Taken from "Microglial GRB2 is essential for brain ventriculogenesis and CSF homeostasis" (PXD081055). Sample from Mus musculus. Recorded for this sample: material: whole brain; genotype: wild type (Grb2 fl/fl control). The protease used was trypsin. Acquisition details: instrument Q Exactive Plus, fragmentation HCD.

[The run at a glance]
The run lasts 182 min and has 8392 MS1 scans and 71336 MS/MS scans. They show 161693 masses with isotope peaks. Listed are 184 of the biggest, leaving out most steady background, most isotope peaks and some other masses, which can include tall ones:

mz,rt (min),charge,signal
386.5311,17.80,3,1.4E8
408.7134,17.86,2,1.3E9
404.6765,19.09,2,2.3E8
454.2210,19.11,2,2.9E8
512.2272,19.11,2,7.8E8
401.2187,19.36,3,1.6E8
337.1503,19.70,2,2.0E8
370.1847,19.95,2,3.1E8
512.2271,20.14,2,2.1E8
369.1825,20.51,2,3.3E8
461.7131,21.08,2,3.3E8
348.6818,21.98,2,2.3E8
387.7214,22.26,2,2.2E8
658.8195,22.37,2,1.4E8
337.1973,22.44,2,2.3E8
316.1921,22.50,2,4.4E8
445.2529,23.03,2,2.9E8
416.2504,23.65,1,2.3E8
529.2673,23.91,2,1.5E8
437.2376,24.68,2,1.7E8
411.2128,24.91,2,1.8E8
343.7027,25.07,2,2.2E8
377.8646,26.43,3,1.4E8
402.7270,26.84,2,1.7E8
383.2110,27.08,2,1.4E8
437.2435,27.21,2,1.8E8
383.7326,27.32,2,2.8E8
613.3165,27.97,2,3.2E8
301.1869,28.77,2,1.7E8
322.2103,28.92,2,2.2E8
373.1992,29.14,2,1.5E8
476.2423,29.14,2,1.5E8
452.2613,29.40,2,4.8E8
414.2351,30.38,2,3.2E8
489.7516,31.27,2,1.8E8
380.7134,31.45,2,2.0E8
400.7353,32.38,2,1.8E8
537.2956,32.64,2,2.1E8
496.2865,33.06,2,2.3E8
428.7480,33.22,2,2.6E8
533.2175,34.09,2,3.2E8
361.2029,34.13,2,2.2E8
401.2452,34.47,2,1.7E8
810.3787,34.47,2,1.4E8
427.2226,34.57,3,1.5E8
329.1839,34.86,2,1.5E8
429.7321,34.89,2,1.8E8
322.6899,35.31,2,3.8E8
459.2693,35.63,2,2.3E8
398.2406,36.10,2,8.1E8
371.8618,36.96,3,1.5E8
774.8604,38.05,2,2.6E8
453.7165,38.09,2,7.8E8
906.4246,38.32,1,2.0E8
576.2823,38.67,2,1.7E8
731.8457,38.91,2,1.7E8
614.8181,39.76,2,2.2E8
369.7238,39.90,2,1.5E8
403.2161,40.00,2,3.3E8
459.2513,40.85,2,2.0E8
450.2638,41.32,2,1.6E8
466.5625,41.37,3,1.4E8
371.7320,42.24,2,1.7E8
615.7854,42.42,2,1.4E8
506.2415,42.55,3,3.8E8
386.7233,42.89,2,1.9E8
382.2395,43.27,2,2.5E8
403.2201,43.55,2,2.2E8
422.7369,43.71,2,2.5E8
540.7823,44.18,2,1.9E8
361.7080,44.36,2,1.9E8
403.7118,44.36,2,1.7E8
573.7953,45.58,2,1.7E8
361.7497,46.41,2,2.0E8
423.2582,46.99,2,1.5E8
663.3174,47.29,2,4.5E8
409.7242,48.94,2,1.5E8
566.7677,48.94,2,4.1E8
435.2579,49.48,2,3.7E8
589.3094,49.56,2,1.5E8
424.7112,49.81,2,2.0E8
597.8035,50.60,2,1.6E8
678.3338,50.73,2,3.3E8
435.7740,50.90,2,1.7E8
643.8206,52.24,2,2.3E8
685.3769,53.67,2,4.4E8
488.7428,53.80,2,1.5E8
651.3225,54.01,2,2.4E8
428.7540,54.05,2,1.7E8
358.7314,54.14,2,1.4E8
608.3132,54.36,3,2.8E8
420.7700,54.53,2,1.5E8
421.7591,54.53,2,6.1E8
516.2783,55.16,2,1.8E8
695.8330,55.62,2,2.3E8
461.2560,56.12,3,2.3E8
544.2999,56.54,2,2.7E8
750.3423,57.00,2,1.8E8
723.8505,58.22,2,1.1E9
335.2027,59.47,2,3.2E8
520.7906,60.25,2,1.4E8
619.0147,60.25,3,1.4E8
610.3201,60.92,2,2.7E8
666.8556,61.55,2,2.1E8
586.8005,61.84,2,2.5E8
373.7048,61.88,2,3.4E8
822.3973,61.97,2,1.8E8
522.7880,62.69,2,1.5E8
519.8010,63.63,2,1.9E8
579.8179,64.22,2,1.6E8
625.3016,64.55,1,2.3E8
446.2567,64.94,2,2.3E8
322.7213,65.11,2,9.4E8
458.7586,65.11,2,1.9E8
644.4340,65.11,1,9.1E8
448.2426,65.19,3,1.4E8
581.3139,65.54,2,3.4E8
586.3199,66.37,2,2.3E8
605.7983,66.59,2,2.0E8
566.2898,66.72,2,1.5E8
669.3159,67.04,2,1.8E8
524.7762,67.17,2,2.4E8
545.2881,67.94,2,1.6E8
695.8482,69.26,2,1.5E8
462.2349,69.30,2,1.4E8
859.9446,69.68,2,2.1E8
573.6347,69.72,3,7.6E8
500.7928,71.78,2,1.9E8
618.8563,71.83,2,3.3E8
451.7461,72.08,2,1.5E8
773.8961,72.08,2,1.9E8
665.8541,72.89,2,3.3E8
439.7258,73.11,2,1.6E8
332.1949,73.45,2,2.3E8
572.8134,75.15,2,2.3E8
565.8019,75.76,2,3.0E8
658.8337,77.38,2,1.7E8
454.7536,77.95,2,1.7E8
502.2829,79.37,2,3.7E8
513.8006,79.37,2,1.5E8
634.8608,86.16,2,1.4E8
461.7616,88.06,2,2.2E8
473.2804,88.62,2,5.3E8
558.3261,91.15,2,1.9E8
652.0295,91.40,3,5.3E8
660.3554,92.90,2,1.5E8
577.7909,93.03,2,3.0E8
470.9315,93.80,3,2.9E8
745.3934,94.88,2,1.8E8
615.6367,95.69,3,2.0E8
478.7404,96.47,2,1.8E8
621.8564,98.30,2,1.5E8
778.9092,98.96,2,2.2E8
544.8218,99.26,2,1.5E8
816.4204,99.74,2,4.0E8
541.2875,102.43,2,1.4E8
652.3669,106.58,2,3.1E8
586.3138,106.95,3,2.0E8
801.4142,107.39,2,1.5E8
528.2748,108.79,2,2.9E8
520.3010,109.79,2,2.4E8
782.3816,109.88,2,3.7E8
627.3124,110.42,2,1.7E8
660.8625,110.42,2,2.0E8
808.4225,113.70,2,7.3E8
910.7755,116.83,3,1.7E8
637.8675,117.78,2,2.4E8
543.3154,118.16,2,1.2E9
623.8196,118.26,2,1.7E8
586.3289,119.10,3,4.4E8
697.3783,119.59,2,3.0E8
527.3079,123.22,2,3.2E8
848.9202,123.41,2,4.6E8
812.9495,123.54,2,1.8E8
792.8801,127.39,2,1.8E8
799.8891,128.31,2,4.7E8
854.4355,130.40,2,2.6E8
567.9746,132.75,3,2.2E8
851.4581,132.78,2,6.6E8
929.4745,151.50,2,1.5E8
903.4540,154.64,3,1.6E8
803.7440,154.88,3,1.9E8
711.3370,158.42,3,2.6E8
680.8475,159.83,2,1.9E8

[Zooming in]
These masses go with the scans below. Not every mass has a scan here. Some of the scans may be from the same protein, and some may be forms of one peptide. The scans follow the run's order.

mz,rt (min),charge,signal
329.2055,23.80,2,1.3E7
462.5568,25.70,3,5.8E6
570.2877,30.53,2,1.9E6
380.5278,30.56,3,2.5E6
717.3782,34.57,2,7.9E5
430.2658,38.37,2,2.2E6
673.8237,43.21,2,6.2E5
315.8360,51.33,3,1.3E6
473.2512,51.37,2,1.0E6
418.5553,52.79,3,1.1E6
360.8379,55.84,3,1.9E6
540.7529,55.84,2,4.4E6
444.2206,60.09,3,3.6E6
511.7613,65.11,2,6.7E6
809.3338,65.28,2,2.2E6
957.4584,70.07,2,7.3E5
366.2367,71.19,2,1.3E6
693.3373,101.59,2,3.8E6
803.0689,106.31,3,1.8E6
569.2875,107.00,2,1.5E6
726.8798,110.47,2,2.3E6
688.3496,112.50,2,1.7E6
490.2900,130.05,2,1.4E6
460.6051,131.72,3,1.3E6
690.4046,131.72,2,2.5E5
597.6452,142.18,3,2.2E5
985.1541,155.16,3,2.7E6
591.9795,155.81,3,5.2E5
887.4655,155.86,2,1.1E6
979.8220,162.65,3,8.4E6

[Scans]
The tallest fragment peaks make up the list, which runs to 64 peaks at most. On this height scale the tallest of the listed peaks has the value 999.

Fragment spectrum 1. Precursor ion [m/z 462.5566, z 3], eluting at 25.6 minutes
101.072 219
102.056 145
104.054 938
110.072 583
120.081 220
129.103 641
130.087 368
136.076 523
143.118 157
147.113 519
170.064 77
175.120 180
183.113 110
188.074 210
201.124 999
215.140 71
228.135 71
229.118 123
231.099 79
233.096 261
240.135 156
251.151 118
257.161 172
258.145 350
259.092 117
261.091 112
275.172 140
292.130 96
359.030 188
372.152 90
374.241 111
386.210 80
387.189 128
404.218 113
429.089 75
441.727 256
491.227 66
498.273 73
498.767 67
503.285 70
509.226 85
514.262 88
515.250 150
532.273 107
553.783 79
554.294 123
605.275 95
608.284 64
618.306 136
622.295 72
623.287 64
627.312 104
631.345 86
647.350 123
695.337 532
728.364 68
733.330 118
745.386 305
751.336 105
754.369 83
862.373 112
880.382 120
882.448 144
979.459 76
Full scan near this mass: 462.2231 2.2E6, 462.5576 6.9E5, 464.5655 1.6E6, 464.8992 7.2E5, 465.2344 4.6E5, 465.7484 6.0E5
Fragment assignments: 147.113 y1 +K, 275.172 y2 +Q, 404.218 y3 +E, 532.273 y4 +Q, 695.337 y5 +Y, 229.118 b2 +DI, 129.103 y1-H2O, 130.087 y1-NH3, 257.161 y2-H2O, 258.145 y2-NH3, 387.189 y3-NH3, 514.262 y4-H2O, 515.250 y4-NH3, 627.312 y10-NH3(2+), 201.124 a2, 101.072 imm. Q, 102.056 imm. E, 120.081 imm. F, 136.076 imm. Y
Best hit: DIIDSFYQEQK (99%)
Another precursor seems to contribute: MEELHNQEVQK (3+, m/z 462.22): 261.091 b2, 374.241 y3, 503.285 y4, 631.345 y5, 745.386 y6, 882.448 y7

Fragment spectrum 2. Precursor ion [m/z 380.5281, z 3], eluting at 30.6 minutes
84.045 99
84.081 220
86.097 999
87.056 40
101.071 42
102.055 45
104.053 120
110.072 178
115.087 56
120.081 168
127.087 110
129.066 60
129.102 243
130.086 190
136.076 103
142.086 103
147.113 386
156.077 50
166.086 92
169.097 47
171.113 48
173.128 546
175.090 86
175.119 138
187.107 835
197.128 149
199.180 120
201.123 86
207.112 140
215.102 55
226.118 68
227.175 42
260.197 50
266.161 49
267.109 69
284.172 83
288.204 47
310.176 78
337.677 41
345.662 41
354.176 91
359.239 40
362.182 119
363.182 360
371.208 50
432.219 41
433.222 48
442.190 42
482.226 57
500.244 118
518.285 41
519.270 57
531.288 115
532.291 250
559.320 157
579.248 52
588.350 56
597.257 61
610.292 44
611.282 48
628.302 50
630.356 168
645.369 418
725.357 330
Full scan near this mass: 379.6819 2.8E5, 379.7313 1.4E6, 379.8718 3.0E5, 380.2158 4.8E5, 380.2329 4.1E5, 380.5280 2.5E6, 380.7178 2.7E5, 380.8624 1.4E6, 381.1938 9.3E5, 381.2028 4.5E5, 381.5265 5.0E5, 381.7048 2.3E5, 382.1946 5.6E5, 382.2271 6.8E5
Fragment assignments: 147.113 y1 +K, 284.172 y2 +H, 207.112 y3(2+) +E, 500.244 y4 +S, 628.302 y5 +Q, 725.357 y6 +P, 363.182 y6(2+), 215.102 b2 +DV, 129.102 y1-H2O, 130.086 y1-NH3, 266.161 y2-H2O, 610.292 y5-H2O, 611.282 y5-NH3, 354.176 y6-H2O(2+), 187.107 a2, 173.128 int SL-CO, 201.123 int SL, 226.118 int PQ, 267.109 int EH, 442.190 int PQSE, 579.248 int PQSEH, 84.045 imm. E-H2O, 84.081 imm. K-NH3, 86.097 imm. L/I, 101.071 imm. Q, 102.055 imm. E, 110.072 imm. H
Best hit: DVSLPQSEHK (99%)

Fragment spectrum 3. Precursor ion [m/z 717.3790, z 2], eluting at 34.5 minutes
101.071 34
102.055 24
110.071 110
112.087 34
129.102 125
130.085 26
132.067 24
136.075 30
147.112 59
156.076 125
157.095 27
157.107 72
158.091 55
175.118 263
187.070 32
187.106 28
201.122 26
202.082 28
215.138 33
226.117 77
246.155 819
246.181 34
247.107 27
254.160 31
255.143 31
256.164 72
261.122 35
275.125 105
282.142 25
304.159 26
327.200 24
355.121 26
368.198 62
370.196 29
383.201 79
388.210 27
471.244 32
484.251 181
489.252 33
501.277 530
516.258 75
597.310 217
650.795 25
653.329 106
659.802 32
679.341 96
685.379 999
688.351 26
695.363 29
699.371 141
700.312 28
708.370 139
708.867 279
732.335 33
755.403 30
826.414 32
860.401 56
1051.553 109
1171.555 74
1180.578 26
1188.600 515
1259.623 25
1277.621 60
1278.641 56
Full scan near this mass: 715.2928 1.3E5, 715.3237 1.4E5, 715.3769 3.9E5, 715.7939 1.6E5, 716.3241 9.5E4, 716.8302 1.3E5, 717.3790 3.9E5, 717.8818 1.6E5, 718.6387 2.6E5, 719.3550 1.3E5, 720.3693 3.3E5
Fragment assignments: 175.118 y1 +R, 246.155 y2 +A, 755.403 y7, 1051.553 y10 +PAQ, 1180.578 y11 +E, 254.160 b2 +RP, 383.201 b3 +E, 679.341 b6 +PAQ, 1188.600 b11, 1259.623 b12 +A, 157.107 y1-H2O, 158.091 y1-NH3, 1171.555 b11-NH3, 708.370 precursor-H2O(2+), 708.867 precursor-NH3(2+), 101.071 imm. Q, 102.055 imm. E, 112.087 imm. R-NH3
Best hit: RPEPAQPPISDAR (90%)

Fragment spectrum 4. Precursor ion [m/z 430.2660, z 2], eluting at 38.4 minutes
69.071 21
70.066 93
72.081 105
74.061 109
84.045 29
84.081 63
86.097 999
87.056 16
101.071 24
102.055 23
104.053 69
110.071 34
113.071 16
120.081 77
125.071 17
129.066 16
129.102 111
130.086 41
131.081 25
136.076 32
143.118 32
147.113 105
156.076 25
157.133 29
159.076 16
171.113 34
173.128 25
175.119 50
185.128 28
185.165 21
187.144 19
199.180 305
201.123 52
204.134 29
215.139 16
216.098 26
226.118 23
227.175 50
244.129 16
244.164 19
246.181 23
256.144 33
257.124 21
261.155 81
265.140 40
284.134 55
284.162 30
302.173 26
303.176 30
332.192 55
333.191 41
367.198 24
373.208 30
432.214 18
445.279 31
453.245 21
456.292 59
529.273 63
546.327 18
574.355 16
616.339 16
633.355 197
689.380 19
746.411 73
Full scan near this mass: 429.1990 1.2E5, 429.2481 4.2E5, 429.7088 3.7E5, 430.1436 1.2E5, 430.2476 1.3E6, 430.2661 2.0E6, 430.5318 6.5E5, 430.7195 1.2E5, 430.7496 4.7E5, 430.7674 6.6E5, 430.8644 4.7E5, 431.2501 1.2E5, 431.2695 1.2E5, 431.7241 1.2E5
Fragment assignments: 147.113 y1 +K, 261.155 y2 +N, 332.192 y3 +A, 445.279 y4 +L, 546.327 y5 +T, 633.355 y6 +S, 227.175 b2 +II, 129.102 y1-H2O, 130.086 y1-NH3, 244.129 y2-NH3, 199.180 a2, 157.133 int LA-CO, 173.128 int IS-CO, 185.128 int LA, 187.144 int TL-CO, 201.123 int IS, 215.139 int TL, 373.208 int STLA, 74.061 imm. T, 84.081 imm. K-NH3, 86.097 imm. L/I, 87.056 imm. N
Best hit: IISTLANK (99%)

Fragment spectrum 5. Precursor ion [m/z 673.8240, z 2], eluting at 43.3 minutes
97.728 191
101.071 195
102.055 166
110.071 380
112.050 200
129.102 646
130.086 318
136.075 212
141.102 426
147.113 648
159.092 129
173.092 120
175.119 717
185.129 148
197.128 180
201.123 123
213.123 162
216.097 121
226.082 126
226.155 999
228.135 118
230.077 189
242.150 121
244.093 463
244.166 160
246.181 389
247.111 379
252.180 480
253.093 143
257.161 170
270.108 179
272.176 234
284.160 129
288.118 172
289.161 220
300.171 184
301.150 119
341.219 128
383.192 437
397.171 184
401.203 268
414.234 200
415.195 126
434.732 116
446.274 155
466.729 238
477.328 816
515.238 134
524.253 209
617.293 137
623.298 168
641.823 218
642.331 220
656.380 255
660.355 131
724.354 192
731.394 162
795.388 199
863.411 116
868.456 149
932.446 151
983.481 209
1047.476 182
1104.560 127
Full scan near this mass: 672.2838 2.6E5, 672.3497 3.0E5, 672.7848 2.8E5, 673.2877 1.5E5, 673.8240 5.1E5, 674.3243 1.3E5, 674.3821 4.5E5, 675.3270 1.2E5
Fragment assignments: 147.113 y1 +K, 246.181 y2 +V, 795.388 y7, 932.446 y8 +H, 466.729 y8(2+), 1047.476 y9 +D, 617.293 y10(2+) +W, 300.171 b2 +LW, 415.195 b3 +D, 623.298 b5 +HA, 724.354 b6 +T, 129.102 y1-H2O, 130.086 y1-NH3, 660.355 y6-CH4SO, 731.394 y7-CH4SO, 868.456 y8-CH4SO, 434.732 y8-CH4SO(2+), 983.481 y9-CH4SO, 515.238 y9-H2O(2+), 272.176 a2, 641.823 precursor-CH4SO(2+), 102.055 imm. E, 110.071 imm. H, 159.092 imm. W
Best hit: LWDHATM[Oxidation]TEVK (99%)

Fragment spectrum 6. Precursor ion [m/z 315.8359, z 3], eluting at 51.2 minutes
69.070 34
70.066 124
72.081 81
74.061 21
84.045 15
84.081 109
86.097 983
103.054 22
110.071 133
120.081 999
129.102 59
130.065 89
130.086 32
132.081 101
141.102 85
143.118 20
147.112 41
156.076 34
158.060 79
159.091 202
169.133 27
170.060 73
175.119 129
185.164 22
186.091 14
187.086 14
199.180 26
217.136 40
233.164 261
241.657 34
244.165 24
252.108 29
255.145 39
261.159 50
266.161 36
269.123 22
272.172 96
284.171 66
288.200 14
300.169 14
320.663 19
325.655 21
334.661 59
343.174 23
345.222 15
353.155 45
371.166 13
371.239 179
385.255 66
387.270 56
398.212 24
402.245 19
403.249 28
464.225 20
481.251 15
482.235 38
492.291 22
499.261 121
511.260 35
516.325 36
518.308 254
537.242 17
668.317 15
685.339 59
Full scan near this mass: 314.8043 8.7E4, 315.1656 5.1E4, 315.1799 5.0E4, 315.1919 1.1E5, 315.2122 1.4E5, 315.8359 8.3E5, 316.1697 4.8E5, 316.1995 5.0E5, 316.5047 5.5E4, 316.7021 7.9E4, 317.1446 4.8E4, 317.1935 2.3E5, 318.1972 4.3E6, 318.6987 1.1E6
Fragment assignments: 147.112 y1 +K, 74.061 y1(2+), 284.171 y2 +H, 398.212 y3 +N, 499.261 y4 +T, 685.339 y5 +W, 343.174 y5(2+), 261.159 b2 +FI, 129.102 y1-H2O, 130.086 y1-NH3, 266.161 y2-H2O, 481.251 y4-H2O, 482.235 y4-NH3, 668.317 y5-NH3, 334.661 y5-NH3(2+), 233.164 a2, 252.108 int NH, 300.169 int IW, 353.155 int TNH, 84.081 imm. K-NH3, 86.097 imm. L/I, 110.071 imm. H, 120.081 imm. F, 159.091 imm. W
Best hit: FIWTNHK (99%)

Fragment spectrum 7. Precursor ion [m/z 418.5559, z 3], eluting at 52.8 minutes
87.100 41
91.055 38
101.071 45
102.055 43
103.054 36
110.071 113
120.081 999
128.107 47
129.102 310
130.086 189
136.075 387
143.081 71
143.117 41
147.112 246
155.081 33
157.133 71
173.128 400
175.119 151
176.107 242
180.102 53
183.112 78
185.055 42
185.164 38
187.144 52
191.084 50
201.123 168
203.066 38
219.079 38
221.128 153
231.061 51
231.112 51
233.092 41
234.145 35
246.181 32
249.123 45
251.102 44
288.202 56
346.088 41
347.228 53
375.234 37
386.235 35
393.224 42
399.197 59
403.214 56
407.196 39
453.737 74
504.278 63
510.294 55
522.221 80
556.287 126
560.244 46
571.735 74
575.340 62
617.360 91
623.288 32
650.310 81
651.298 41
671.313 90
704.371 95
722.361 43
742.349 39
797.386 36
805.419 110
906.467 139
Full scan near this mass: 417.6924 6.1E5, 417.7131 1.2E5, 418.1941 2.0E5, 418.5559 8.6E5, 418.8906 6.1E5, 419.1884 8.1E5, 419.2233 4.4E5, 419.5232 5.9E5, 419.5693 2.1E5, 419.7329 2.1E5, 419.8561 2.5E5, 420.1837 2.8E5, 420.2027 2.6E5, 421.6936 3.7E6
Fragment assignments: 147.112 y1 +K, 246.181 y2 +V, 347.228 y3 +T, 510.294 y4 +Y, 704.371 y6 +GH, 805.419 y7 +T, 403.214 y7(2+), 906.467 y8 +T, 453.737 y8(2+), 249.123 b2 +FT, 129.102 y1-H2O, 130.086 y1-NH3, 231.112 b2-H2O, 221.128 a2, 173.128 int TV-CO, 183.112 int TV-H2O, 201.123 int TV, 110.071 imm. H, 120.081 imm. F, 136.075 imm. Y
Best hit: FTVTTGHYTVK (99%)

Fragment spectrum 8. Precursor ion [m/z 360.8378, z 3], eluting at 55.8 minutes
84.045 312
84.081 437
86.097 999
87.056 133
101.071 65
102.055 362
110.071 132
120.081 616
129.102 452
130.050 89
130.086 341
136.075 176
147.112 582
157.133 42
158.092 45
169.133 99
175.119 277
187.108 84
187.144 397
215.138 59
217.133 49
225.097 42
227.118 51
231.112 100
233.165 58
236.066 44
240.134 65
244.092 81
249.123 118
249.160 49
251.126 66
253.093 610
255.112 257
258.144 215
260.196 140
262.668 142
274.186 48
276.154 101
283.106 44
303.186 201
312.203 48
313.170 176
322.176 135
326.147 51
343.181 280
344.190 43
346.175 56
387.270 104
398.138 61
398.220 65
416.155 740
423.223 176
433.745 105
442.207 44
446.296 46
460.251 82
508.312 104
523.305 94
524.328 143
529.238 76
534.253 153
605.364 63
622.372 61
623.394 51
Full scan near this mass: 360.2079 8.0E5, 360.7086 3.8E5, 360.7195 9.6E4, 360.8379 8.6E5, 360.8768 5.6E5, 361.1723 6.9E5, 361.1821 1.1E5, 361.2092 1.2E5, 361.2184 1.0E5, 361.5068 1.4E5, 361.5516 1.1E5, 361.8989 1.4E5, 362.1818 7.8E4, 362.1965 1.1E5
Fragment assignments: 147.112 y1 +K, 276.154 y2 +E, 423.223 y3 +F, 253.093 b2 +DH, 416.155 b3 +Y, 529.238 b4 +L, 129.102 y1-H2O, 130.086 y1-NH3, 258.144 y2-H2O, 534.253 y4-H2O, 225.097 a2, 84.045 imm. E-H2O, 84.081 imm. K-NH3, 86.097 imm. L/I, 102.055 imm. E, 110.071 imm. H, 120.081 imm. F, 136.075 imm. Y
Best hit: DHYLEFEK (99%)

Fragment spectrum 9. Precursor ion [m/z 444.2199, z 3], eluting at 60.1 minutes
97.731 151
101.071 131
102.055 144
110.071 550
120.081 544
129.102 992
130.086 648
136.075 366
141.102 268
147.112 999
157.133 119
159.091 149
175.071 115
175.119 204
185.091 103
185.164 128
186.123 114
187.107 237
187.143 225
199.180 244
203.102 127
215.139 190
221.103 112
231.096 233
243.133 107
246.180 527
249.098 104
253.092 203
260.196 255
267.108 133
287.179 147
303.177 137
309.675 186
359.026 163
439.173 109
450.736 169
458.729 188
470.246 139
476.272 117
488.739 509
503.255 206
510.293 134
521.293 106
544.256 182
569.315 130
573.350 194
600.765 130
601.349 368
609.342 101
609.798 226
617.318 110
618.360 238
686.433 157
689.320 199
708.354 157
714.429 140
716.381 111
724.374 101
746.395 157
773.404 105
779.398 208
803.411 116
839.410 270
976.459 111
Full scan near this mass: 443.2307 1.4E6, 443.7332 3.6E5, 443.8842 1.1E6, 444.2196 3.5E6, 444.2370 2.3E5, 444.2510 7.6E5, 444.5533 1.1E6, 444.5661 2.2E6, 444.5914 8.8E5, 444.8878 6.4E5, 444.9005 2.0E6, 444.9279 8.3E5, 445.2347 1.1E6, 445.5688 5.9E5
Compared with scan 5, the neutral mass is about 16.00 Da lighter. Shared peaks include that scan's y1 and y2. Shifted by that mass, divided by the ion's charge: scan 5's y7 to 779.398, y8(2+) to 458.729.
Fragment assignments: 147.112 y1 +K, 246.180 y2 +V, 476.272 y4 +TE, 708.354 y6 +TM, 779.398 y7 +A, 458.729 y8(2+) +H, 129.102 y1-H2O, 130.086 y1-NH3, 600.765 y10-NH3(2+), 439.173 int WDH, 102.055 imm. E, 110.071 imm. H, 159.091 imm. W
Best hit: LWDHATMTEVK (99%)

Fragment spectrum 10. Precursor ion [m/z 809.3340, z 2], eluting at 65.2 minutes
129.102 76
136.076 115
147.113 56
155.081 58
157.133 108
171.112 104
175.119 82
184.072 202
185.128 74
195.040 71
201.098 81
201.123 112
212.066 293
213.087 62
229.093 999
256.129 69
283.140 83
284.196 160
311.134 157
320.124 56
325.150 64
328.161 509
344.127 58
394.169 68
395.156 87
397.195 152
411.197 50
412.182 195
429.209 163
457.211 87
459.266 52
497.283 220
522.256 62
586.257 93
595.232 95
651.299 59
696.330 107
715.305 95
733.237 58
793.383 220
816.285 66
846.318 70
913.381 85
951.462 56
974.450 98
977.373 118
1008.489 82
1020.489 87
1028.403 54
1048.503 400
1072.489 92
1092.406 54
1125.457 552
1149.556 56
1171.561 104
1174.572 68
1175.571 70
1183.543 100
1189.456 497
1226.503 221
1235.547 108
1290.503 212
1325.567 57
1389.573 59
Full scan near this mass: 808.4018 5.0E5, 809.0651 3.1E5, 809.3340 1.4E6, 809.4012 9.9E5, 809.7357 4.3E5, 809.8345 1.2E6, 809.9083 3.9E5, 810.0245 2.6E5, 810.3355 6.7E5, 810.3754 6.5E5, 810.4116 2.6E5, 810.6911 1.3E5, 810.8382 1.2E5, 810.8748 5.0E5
Fragment assignments: 147.113 y1 +K, 457.211 y3 +M[Oxidation]Y, 586.257 y4 +E, 977.373 y7 +MME, 1092.406 y8 +D, 1189.456 y9 +P, 595.232 y9(2+), 1290.503 y10 +T, 1389.573 y11 +V, 229.093 b2 +NN, 328.161 b3 +V, 429.209 b4 +T, 129.102 y1-H2O, 522.256 y4-CH4SO, 651.299 y5-CH4SO, 913.381 y7-CH4SO, 1028.403 y8-CH4SO, 1125.457 y9-CH4SO, 1226.503 y10-CH4SO, 1325.567 y11-CH4SO, 212.066 b2-NH3, 311.134 b3-NH3, 411.197 b4-H2O, 412.182 b4-NH3, 201.098 a2, 201.123 int VT, 213.087 int PD, 344.127 int PDM, 136.076 imm. Y
Best hit: NNVTPDMMEEM[Oxidation]YK (99%)

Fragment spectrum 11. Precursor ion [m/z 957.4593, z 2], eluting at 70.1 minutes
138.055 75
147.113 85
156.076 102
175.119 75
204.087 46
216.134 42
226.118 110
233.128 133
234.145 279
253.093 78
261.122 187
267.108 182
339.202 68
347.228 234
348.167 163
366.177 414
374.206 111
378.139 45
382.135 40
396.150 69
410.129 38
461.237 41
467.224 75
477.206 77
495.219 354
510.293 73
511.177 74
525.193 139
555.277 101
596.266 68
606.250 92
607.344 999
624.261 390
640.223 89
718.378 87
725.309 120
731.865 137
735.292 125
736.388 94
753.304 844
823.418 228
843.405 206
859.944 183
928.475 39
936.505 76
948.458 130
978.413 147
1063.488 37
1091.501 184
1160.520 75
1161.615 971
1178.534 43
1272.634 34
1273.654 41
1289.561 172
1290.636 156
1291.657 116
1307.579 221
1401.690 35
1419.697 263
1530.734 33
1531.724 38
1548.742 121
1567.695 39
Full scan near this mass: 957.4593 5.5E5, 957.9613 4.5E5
Fragment assignments: 147.113 y1 +K, 234.145 y2 +S, 347.228 y3 +L, 510.293 y4 +Y, 607.344 y5 +P, 736.388 y6 +E, 823.418 y7 +S, 936.505 y8 +L, 1161.615 y10 +PQ, 1419.697 y12 +EE, 1548.742 y13 +E, 843.405 y14(2+) +H, 366.177 b3 +LDH, 495.219 b4 +E, 624.261 b5 +E, 753.304 b6 +E, 978.413 b8 +PQ, 1091.501 b9 +L, 1178.534 b10 +S, 1307.579 b11 +E, 1567.695 b13 +PY, 216.134 y2-H2O, 718.378 y6-H2O, 1272.634 y11-H2O, 1401.690 y12-H2O, 1530.734 y13-H2O, 1531.724 y13-NH3, 348.167 b3-H2O, 477.206 b4-H2O, 606.250 b5-H2O, 735.292 b6-H2O, 1160.520 b10-H2O, 1289.561 b11-H2O, 467.224 a4, 596.266 a5, 725.309 a6, 948.458 precursor-H2O(2+), 226.118 int PQ, 233.128 int PY-CO, 253.093 int DH, 261.122 int PY, 267.108 int HE, 339.202 int PQL, 374.206 int PYL, 378.139 int HEE-H2O, 382.135 int DHE, 396.150 int HEE, 461.237 int PYLS, 511.177 int DHEE, 525.193 int HEEE, 555.277 int PQLSE
Best hit: LDHEEEPQLSEPYLSK (99%)

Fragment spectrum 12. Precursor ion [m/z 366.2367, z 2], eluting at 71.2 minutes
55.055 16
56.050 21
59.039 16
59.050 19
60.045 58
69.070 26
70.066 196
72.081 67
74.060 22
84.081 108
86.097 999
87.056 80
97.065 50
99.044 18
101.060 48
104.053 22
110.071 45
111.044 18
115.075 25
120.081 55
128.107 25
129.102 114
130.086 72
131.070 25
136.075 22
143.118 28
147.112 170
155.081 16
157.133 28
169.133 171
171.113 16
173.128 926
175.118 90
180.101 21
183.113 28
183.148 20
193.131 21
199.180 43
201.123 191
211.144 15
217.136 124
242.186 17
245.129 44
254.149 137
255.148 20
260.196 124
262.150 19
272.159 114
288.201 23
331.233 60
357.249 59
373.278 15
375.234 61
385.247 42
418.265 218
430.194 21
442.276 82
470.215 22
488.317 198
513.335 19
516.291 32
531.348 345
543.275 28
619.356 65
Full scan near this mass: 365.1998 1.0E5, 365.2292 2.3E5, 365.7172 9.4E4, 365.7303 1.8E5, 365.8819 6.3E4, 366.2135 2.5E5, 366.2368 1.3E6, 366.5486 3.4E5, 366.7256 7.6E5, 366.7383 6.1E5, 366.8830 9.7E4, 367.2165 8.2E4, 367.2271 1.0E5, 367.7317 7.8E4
Fragment assignments: 147.112 y1 +K, 260.196 y2 +L, 331.233 y3 +A, 418.265 y4 +S, 531.348 y5 +I, 201.123 b2 +SL, 129.102 y1-H2O, 130.086 y1-NH3, 242.186 y2-H2O, 513.335 y5-H2O, 183.113 b2-H2O, 60.045 a1, 173.128 a2, 254.149 int ISA-H2O, 272.159 int ISA, 84.081 imm. K-NH3, 86.097 imm. L/I
Best hit: SLISALK (99%)

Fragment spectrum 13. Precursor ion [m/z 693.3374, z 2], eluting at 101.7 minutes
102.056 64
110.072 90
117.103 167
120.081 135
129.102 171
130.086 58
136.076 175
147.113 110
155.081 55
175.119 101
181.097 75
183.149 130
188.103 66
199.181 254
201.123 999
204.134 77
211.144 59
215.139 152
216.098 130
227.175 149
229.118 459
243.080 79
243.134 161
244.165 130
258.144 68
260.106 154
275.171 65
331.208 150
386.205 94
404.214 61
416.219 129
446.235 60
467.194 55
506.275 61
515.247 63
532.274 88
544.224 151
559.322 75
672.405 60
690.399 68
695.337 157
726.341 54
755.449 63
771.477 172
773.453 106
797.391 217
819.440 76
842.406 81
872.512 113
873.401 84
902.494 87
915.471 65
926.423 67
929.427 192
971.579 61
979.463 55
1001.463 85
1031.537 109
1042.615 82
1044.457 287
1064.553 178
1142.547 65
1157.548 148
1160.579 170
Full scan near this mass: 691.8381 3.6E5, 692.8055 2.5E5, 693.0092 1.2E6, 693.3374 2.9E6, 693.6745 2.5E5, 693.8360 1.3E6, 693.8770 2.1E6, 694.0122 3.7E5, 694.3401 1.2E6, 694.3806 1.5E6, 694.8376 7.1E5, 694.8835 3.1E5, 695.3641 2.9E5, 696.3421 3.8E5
The same neutral mass as scan 1, at another charge, but 76 min later. The peaks in common include that scan's b2, y1, y2, y3, y4 and y5.
Fragment assignments: 147.113 y1 +K, 275.171 y2 +Q, 404.214 y3 +E, 532.274 y4 +Q, 695.337 y5 +Y, 842.406 y6 +F, 1044.457 y8 +DS, 1157.548 y9 +I, 229.118 b2 +DI, 129.102 y1-H2O, 130.086 y1-NH3, 258.144 y2-NH3, 386.205 y3-H2O, 515.247 y4-NH3, 201.123 a2, 102.056 imm. E, 120.081 imm. F, 136.076 imm. Y
Best hit: DIIDSFYQEQK (90%)

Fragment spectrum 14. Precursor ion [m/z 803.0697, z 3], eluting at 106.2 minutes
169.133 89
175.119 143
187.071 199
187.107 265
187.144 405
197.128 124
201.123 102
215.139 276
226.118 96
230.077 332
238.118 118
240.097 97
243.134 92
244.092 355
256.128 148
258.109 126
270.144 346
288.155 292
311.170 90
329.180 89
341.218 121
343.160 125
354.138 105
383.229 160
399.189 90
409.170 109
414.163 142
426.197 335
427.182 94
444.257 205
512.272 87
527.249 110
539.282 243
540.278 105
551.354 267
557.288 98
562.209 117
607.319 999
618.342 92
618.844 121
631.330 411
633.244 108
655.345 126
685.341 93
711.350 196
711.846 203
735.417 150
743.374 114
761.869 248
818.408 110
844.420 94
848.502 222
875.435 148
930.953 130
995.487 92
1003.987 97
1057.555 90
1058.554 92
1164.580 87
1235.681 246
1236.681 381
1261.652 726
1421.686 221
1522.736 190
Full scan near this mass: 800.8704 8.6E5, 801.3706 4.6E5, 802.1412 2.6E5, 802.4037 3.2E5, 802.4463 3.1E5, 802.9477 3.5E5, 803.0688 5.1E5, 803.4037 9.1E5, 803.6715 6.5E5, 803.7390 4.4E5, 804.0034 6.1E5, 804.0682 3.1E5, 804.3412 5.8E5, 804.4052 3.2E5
Fragment assignments: 175.119 y1 +R, 607.319 y5, 735.417 y6 +K, 848.502 y7 +L, 539.282 y9(2+) +ND, 1164.580 y10 +S, 1261.652 y11 +P, 631.330 y11(2+), 1421.686 y12 +C[Carbamidomethyl], 711.350 y12(2+), 1522.736 y13 +T, 761.869 y13(2+), 818.408 y14(2+) +L, 875.435 y15(2+) +N, 1003.987 y17(2+) +EQ, 187.107 b2 +SV, 288.155 b3 +T, 930.953 y16-NH3(2+), 995.487 y17-NH3(2+), 270.144 b3-H2O, 383.229 b4-H2O, 512.272 b5-H2O, 187.144 int TL-CO, 197.128 int TL-H2O, 201.123 int VT, 215.139 int TL, 230.077 int ND, 240.097 int EQ-H2O, 243.134 int LE, 258.109 int EQ, 311.170 int NLT-H2O, 329.180 int NLT, 343.160 int NDL, 414.163 int PSND, 527.249 int PSNDL, 655.345 int PSNDLK, 711.846 y12(2+) isotope
Best hit: SVTLEQNLTC[Carbamidomethyl]PSNDLKPFTSR (99%)

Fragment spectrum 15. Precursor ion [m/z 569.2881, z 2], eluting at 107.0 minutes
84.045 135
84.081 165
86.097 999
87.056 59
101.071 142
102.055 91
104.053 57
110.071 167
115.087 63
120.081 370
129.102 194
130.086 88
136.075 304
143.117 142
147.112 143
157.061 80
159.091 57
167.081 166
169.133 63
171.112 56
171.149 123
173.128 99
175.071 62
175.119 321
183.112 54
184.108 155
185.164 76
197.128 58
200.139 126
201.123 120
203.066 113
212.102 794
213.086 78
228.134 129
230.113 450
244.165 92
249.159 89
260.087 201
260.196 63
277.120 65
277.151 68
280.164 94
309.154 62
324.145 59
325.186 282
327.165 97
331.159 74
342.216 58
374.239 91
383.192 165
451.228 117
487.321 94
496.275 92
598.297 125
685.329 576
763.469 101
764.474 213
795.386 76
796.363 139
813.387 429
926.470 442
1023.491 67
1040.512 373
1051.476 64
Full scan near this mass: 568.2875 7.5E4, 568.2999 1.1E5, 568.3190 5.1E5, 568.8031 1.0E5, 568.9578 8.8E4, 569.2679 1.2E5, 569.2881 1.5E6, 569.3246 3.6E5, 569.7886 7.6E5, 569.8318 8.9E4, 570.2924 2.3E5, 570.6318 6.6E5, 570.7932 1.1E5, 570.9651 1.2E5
Fragment assignments: 175.119 y1 +R, 451.228 y3 +FE, 598.297 y4 +F, 685.329 y5 +S, 813.387 y6 +Q, 926.470 y7 +L, 1040.512 y8 +N, 212.102 b2 +PN, 325.186 b3 +L, 796.363 y6-NH3, 1023.491 y8-NH3, 184.108 a2, 200.139 int NL-CO, 228.134 int NL, 277.120 int FE, 84.045 imm. E-H2O, 86.097 imm. L/I, 87.056 imm. N, 101.071 imm. Q, 102.055 imm. E, 120.081 imm. F
Best hit: PNLQSFFER (99%)

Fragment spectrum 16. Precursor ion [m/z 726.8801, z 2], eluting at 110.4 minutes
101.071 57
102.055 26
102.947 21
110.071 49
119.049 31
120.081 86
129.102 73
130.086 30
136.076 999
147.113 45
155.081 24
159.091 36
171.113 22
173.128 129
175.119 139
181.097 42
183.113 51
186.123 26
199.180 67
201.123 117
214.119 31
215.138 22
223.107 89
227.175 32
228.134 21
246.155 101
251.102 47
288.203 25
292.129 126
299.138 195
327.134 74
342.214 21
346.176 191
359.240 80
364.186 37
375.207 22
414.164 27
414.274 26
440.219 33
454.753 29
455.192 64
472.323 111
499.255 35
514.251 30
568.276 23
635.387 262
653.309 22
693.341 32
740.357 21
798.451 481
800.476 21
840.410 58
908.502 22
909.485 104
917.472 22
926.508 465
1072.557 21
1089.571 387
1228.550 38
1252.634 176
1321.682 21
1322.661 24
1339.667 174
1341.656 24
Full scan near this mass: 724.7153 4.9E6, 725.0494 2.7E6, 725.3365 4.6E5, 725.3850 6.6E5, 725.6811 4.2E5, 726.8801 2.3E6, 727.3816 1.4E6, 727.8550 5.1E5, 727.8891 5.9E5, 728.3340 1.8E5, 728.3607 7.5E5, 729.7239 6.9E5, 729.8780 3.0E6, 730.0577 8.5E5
Fragment assignments: 175.119 y1 +R, 246.155 y2 +A, 359.240 y3 +I, 472.323 y4 +L, 635.387 y5 +Y, 798.451 y6 +Y, 926.508 y7 +Q, 1089.571 y8 +Y, 1252.634 y9 +Y, 1339.667 y10 +S, 201.123 b2 +IS, 364.186 b3 +Y, 342.214 y3-NH3, 909.485 y7-NH3, 183.113 b2-H2O, 346.176 b3-H2O, 173.128 a2, 199.180 int LI-CO, 223.107 int SY-CO, 227.175 int LI, 251.102 int SY, 292.129 int YQ, 299.138 int YY-CO, 327.134 int YY, 414.164 int SYY, 440.219 int YYL, 455.192 int YYQ, 568.276 int QYYL, 101.071 imm. Q, 136.076 imm. Y
Best hit: ISYYQYYLIAR (99%)

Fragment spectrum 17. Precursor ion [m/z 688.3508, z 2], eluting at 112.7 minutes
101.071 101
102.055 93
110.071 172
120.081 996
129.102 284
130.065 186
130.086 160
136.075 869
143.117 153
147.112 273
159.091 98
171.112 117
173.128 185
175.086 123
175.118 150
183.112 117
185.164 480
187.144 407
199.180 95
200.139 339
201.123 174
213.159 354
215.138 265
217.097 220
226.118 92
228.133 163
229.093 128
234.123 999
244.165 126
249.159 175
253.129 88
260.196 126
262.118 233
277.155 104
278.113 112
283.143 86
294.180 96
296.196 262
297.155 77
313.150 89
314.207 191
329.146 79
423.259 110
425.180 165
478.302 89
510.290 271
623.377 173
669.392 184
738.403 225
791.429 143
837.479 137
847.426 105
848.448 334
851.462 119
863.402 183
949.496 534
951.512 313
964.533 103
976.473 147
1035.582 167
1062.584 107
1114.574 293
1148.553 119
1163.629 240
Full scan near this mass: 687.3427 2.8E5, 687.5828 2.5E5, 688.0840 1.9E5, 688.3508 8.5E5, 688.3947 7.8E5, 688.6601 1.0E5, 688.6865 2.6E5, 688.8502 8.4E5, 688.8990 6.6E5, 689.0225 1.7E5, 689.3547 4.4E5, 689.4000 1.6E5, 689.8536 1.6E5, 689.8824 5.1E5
Fragment assignments: 147.112 y1 +K, 260.196 y2 +L, 423.259 y3 +Y, 510.290 y4 +S, 623.377 y5 +I, 738.403 y6 +D, 951.512 y8 +NV, 1114.574 y9 +Y, 262.118 b2 +NF, 425.180 b3 +Y, 129.102 y1-H2O, 130.086 y1-NH3, 234.123 a2, 329.146 int NVD, 120.081 imm. F, 136.075 imm. Y
Best hit: NFYNVDISYLK (99%)
Another precursor seems to contribute: IVTITGPTDAIFK (2+, m/z 688.39): 213.159 b2, 294.180 y2, 314.207 b3, 478.302 y4, 791.429 y7, 848.448 y8, 949.496 y9, 1062.584 y10, 1163.629 y11

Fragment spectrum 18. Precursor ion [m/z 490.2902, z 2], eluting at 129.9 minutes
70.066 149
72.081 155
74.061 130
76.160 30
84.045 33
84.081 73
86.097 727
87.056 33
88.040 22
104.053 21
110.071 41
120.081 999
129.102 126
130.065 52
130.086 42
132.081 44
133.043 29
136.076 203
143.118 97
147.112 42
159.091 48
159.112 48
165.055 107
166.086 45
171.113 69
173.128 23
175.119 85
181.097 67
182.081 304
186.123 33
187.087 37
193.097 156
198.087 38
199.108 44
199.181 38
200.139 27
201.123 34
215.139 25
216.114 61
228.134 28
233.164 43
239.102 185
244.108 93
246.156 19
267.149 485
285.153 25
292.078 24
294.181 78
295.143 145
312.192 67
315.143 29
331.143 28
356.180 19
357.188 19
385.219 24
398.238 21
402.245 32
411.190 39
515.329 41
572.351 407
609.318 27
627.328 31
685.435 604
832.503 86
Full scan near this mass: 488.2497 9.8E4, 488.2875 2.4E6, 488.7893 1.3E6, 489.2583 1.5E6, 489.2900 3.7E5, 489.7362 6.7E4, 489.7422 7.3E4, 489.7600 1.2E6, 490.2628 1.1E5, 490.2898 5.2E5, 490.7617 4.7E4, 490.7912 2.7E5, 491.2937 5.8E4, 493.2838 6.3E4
Fragment assignments: 175.119 y1 +R, 402.245 y3 +NI, 515.329 y4 +L, 572.351 y5 +G, 685.435 y6 +L, 832.503 y7 +F, 295.143 b2 +FF, 385.219 y3-NH3, 267.149 a2, 143.118 int LG-CO, 171.113 int LG, 200.139 int LN-CO, 228.134 int LN, 398.238 int LGLN, 86.097 imm. L/I, 87.056 imm. N, 120.081 imm. F
Best hit: FFLGLNIR (99%)

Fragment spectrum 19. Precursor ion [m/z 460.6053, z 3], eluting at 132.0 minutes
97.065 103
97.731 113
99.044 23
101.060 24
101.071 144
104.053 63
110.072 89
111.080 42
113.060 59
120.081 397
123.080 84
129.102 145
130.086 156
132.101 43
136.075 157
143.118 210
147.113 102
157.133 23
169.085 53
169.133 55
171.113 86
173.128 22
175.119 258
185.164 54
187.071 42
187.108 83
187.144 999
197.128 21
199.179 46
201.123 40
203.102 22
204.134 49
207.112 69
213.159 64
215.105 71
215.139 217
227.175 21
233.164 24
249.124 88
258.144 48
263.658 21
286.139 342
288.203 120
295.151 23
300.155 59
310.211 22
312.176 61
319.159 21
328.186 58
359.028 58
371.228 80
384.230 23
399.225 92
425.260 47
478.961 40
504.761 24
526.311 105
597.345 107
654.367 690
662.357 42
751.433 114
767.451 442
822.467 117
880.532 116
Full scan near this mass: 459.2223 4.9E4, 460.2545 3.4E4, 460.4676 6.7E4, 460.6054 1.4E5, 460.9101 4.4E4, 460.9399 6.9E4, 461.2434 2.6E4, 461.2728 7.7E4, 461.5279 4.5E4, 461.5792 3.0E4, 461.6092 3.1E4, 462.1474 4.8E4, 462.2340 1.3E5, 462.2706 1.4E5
Fragment assignments: 175.119 y1 +R, 312.176 y2 +H, 425.260 y3 +L, 526.311 y4 +T, 263.658 y4(2+), 597.345 y5 +A, 654.367 y6 +G, 767.451 y7 +L, 384.230 y7(2+), 880.532 y8 +L, 215.139 b2 +TL, 295.151 y2-NH3, 197.128 b2-H2O, 187.144 a2, 143.118 int LG-CO, 171.113 int LG, 185.164 int VL-CO, 187.071 int AD, 199.179 int LL-CO, 213.159 int VL, 227.175 int LL, 286.139 int ADV, 300.155 int LAD, 328.186 int DVL, 399.225 int LADV, 110.072 imm. H
Best hit: TLADVLLGATLHR (99%)

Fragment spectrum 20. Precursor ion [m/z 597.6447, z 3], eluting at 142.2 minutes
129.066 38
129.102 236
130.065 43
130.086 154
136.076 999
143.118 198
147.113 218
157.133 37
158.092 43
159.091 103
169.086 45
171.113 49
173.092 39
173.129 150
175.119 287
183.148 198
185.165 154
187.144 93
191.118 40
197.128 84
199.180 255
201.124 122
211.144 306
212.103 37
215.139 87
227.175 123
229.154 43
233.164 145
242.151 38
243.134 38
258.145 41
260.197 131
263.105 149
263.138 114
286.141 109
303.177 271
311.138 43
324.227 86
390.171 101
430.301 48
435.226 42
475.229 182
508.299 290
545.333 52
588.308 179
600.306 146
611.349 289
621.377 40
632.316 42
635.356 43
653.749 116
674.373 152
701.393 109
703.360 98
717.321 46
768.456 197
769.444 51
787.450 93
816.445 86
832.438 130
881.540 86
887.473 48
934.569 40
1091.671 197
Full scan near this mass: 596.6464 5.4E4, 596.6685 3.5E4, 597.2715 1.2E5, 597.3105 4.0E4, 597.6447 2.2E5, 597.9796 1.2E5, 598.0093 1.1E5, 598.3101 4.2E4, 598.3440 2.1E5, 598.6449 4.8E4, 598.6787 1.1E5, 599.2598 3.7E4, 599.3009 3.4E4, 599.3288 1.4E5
Fragment assignments: 175.119 y1 +R, 303.177 y2 +Q, 475.229 y4 +GD, 588.308 y5 +I, 701.393 y6 +L, 832.438 y7 +M, 390.171 b3 +M[Oxidation]EL, 600.306 b5 +PI, 158.092 y1-NH3, 286.141 y5-NH3(2+)
Best hit: M[Oxidation]ELPIISSAMLIGDQR isolated at M+1 (99%)

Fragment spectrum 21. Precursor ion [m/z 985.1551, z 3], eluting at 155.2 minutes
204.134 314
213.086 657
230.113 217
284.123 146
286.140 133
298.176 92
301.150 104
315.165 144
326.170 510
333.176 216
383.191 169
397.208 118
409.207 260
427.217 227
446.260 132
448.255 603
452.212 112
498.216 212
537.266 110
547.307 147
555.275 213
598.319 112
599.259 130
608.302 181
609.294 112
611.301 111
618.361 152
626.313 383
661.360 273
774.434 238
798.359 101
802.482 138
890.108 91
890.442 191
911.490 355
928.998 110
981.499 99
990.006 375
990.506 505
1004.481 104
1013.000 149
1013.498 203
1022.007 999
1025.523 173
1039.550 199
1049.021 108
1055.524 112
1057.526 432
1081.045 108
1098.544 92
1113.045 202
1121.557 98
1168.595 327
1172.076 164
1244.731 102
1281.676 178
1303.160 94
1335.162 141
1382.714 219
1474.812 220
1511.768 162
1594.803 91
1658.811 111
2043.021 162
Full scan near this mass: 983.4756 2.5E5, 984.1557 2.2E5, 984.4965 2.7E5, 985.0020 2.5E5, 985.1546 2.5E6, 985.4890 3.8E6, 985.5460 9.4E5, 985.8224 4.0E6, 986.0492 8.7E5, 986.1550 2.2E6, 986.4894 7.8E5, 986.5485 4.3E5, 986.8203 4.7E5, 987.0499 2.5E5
Fragment assignments: 204.134 y2 +GK, 333.176 y3 +E, 446.260 y4 +L, 547.307 y5 +T, 774.434 y7 +LN, 911.490 y8 +H, 1039.550 y9 +Q, 1168.595 y10 +E, 1281.676 y11 +L, 1382.714 y12 +T, 1511.768 y13 +E, 1658.811 y14 +M[Oxidation], 2043.021 y18, 1022.007 y18(2+), 1057.526 y19(2+) +A, 1121.557 y20(2+) +Q, 1172.076 y21(2+) +T, 890.108 y24(3+) +PDL, 286.140 b3 +GDI, 383.191 b4 +P, 498.216 b5 +D, 611.301 b6 +L, 315.165 y3-H2O, 1594.803 y14-CH4SO, 990.006 y18-CH4SO(2+), 1013.000 y18-H2O(2+), 1013.498 y18-NH3(2+), 1025.523 y19-CH4SO(2+), 1113.045 y20-NH3(2+), 213.086 int PD, 230.113 int TQ, 301.150 int TQA, 326.170 int DIP, 427.217 int PDLT, 555.275 int PDLTQ, 626.313 int PDLTQA, 890.442 y24(3+) isotope, 990.506 y18-CH4SO(2+) isotope
Best hit: GDIPDLTQAPSSLM[Oxidation]ETLEQHLNTLEGK (99%)

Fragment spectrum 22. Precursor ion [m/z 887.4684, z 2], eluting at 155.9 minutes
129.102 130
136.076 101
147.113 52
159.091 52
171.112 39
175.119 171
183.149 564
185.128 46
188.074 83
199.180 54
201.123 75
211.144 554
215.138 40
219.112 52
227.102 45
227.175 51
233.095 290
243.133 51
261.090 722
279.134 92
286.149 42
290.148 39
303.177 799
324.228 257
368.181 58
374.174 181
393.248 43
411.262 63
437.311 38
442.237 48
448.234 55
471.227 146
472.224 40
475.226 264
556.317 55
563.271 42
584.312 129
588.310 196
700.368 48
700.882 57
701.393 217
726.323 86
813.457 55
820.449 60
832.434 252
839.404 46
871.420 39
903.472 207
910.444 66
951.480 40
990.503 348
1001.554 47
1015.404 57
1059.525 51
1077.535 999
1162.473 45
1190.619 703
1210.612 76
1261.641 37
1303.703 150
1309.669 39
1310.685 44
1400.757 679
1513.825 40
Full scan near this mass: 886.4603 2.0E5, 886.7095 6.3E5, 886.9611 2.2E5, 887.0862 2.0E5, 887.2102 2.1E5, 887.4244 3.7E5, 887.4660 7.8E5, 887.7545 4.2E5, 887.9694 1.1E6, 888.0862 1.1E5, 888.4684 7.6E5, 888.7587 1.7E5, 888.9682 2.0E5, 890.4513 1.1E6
Fragment assignments: 175.119 y1 +R, 303.177 y2 +Q, 475.226 y4 +GD, 588.310 y5 +I, 701.393 y6 +L, 832.434 y7 +M, 903.472 y8 +A, 990.503 y9 +S, 1077.535 y10 +S, 1190.619 y11 +I, 1303.703 y12 +I, 1400.757 y13 +P, 700.882 y13(2+), 261.090 b2 +ME, 374.174 b3 +L, 471.227 b4 +P, 584.312 b5 +I, 286.149 y2-NH3, 1059.525 y10-H2O, 233.095 a2, 556.317 a5, 171.112 int IG, 183.149 int LP-CO, 199.180 int II-CO, 201.123 int IS, 211.144 int LP, 215.138 int EL-CO, 227.175 int II, 243.133 int EL, 324.228 int LPI, 411.262 int PIIS, 437.311 int LPII
Best hit: MELPIISSAMLIGDQR (99%)

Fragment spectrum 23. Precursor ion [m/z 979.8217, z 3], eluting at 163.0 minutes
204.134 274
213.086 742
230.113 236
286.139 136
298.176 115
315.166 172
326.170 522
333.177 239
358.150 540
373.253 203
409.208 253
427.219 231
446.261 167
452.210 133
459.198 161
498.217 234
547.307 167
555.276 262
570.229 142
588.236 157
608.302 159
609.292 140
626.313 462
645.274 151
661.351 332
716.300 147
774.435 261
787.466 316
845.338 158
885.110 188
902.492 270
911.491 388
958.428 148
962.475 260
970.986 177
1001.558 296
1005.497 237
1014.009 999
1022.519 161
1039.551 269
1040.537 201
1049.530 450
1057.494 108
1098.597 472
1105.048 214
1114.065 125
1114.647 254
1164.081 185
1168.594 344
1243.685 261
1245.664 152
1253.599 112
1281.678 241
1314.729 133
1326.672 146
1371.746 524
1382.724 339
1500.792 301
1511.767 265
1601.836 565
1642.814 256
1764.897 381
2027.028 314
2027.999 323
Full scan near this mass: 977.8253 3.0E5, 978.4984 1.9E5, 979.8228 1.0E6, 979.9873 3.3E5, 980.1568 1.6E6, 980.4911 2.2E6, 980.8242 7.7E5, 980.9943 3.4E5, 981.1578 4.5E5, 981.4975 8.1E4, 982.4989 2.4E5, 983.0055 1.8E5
Relative to scan 21, this peptide measures about 16.00 Da lighter. The peaks in common include scan 21's y5, y7, y8, y9, y10, y11, y12 and y13. Moved by the same mass, divided by the ion's charge: scan 21's y14 to 1642.814, y18(2+) to 1014.009, y19(2+) to 1049.530, y21(2+) to 1164.081.
Fragment assignments: 204.134 y2 +GK, 333.177 y3 +E, 446.261 y4 +L, 547.307 y5 +T, 661.351 y6 +N, 774.435 y7 +L, 911.491 y8 +H, 1039.551 y9 +Q, 1168.594 y10 +E, 1281.678 y11 +L, 1382.724 y12 +T, 1511.767 y13 +E, 1642.814 y14 +M, 1014.009 y18(2+), 1049.530 y19(2+) +A, 1164.081 y21(2+) +TQ, 1326.672 y24(2+) +PDL, 286.139 b3 +GDI, 498.217 b5 +PD, 315.166 y3-H2O, 1022.519 y9-NH3, 1005.497 y18-NH3(2+), 1105.048 y20-NH3(2+), 213.086 int PD, 230.113 int TQ, 326.170 int DIP, 427.219 int PDLT, 555.276 int PDLTQ, 626.313 int PDLTQA
Best hit: GDIPDLTQAPSSLMETLEQHLNTLEGK (99%)

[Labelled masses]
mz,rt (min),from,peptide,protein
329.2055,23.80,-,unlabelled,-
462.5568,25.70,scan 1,DIIDSFYQEQK,Acsbg1
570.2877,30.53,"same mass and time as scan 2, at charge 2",DVSLPQSEHK,Gdap1l1
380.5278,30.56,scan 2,DVSLPQSEHK,Gdap1l1
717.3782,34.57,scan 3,RPEPAQPPISDAR,Wasf3
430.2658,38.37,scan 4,IISTLANK,Fsd1l
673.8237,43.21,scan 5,LWDHATM[Oxidation]TEVK,Strap
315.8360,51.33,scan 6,FIWTNHK,Ndufa12
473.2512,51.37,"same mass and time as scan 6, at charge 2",FIWTNHK,Ndufa12
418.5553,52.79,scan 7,FTVTTGHYTVK,Trappc10
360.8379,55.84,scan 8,DHYLEFEK,Psd3
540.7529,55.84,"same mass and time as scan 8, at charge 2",DHYLEFEK,Psd3
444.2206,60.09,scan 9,LWDHATMTEVK,Strap
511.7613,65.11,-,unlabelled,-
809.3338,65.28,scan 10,NNVTPDMMEEM[Oxidation]YK,Rpl5
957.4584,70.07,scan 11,LDHEEEPQLSEPYLSK,Gdap1l1
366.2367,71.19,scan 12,SLISALK,Psd3 (or a close relative)
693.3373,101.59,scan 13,DIIDSFYQEQK,Acsbg1
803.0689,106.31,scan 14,SVTLEQNLTC[Carbamidomethyl]PSNDLKPFTSR,Acsbg1
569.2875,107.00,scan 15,PNLQSFFER,Gdap1l1
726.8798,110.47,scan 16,ISYYQYYLIAR,Acsbg1
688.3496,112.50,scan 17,NFYNVDISYLK,Ctsb
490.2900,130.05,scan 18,FFLGLNIR,Acsbg1
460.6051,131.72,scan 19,TLADVLLGATLHR,Gdap1l1
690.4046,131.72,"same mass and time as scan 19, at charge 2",TLADVLLGATLHR,Gdap1l1
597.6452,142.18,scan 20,M[Oxidation]ELPIISSAMLIGDQR isolated at M+1,Acsbg1
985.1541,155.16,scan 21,GDIPDLTQAPSSLM[Oxidation]ETLEQHLNTLEGK,Snap91
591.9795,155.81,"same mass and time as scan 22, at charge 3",MELPIISSAMLIGDQR,Acsbg1
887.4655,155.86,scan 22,MELPIISSAMLIGDQR,Acsbg1
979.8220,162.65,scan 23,GDIPDLTQAPSSLMETLEQHLNTLEGK,Snap91

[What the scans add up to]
- Scans 1, 13, 14, 16, 18, 20 and 22: 5 peptides of Long-chain-fatty-acid--CoA ligase ACSBG1 (Acsbg1, Q99PU5). These scans cover residues 130-140, 403-423, 459-466, 586-601 and 710-720 of its 721 residues.
- Scans 2, 11, 15 and 19: 4 peptides of Ganglioside-induced differentiation-associated protein 1-like 1 (Gdap1l1, Q8VE33). These scans cover residues 79-88, 198-213, 270-282 and 299-307 of its 370 residues.
- Scans 8 and 12: 2 peptides of PH and SEC7 domain-containing protein 3 (Psd3, Q2PFD7). These scans cover residues 129-135 and 960-967 of its 1037 residues. 1 of the peptides could also come from a close relative.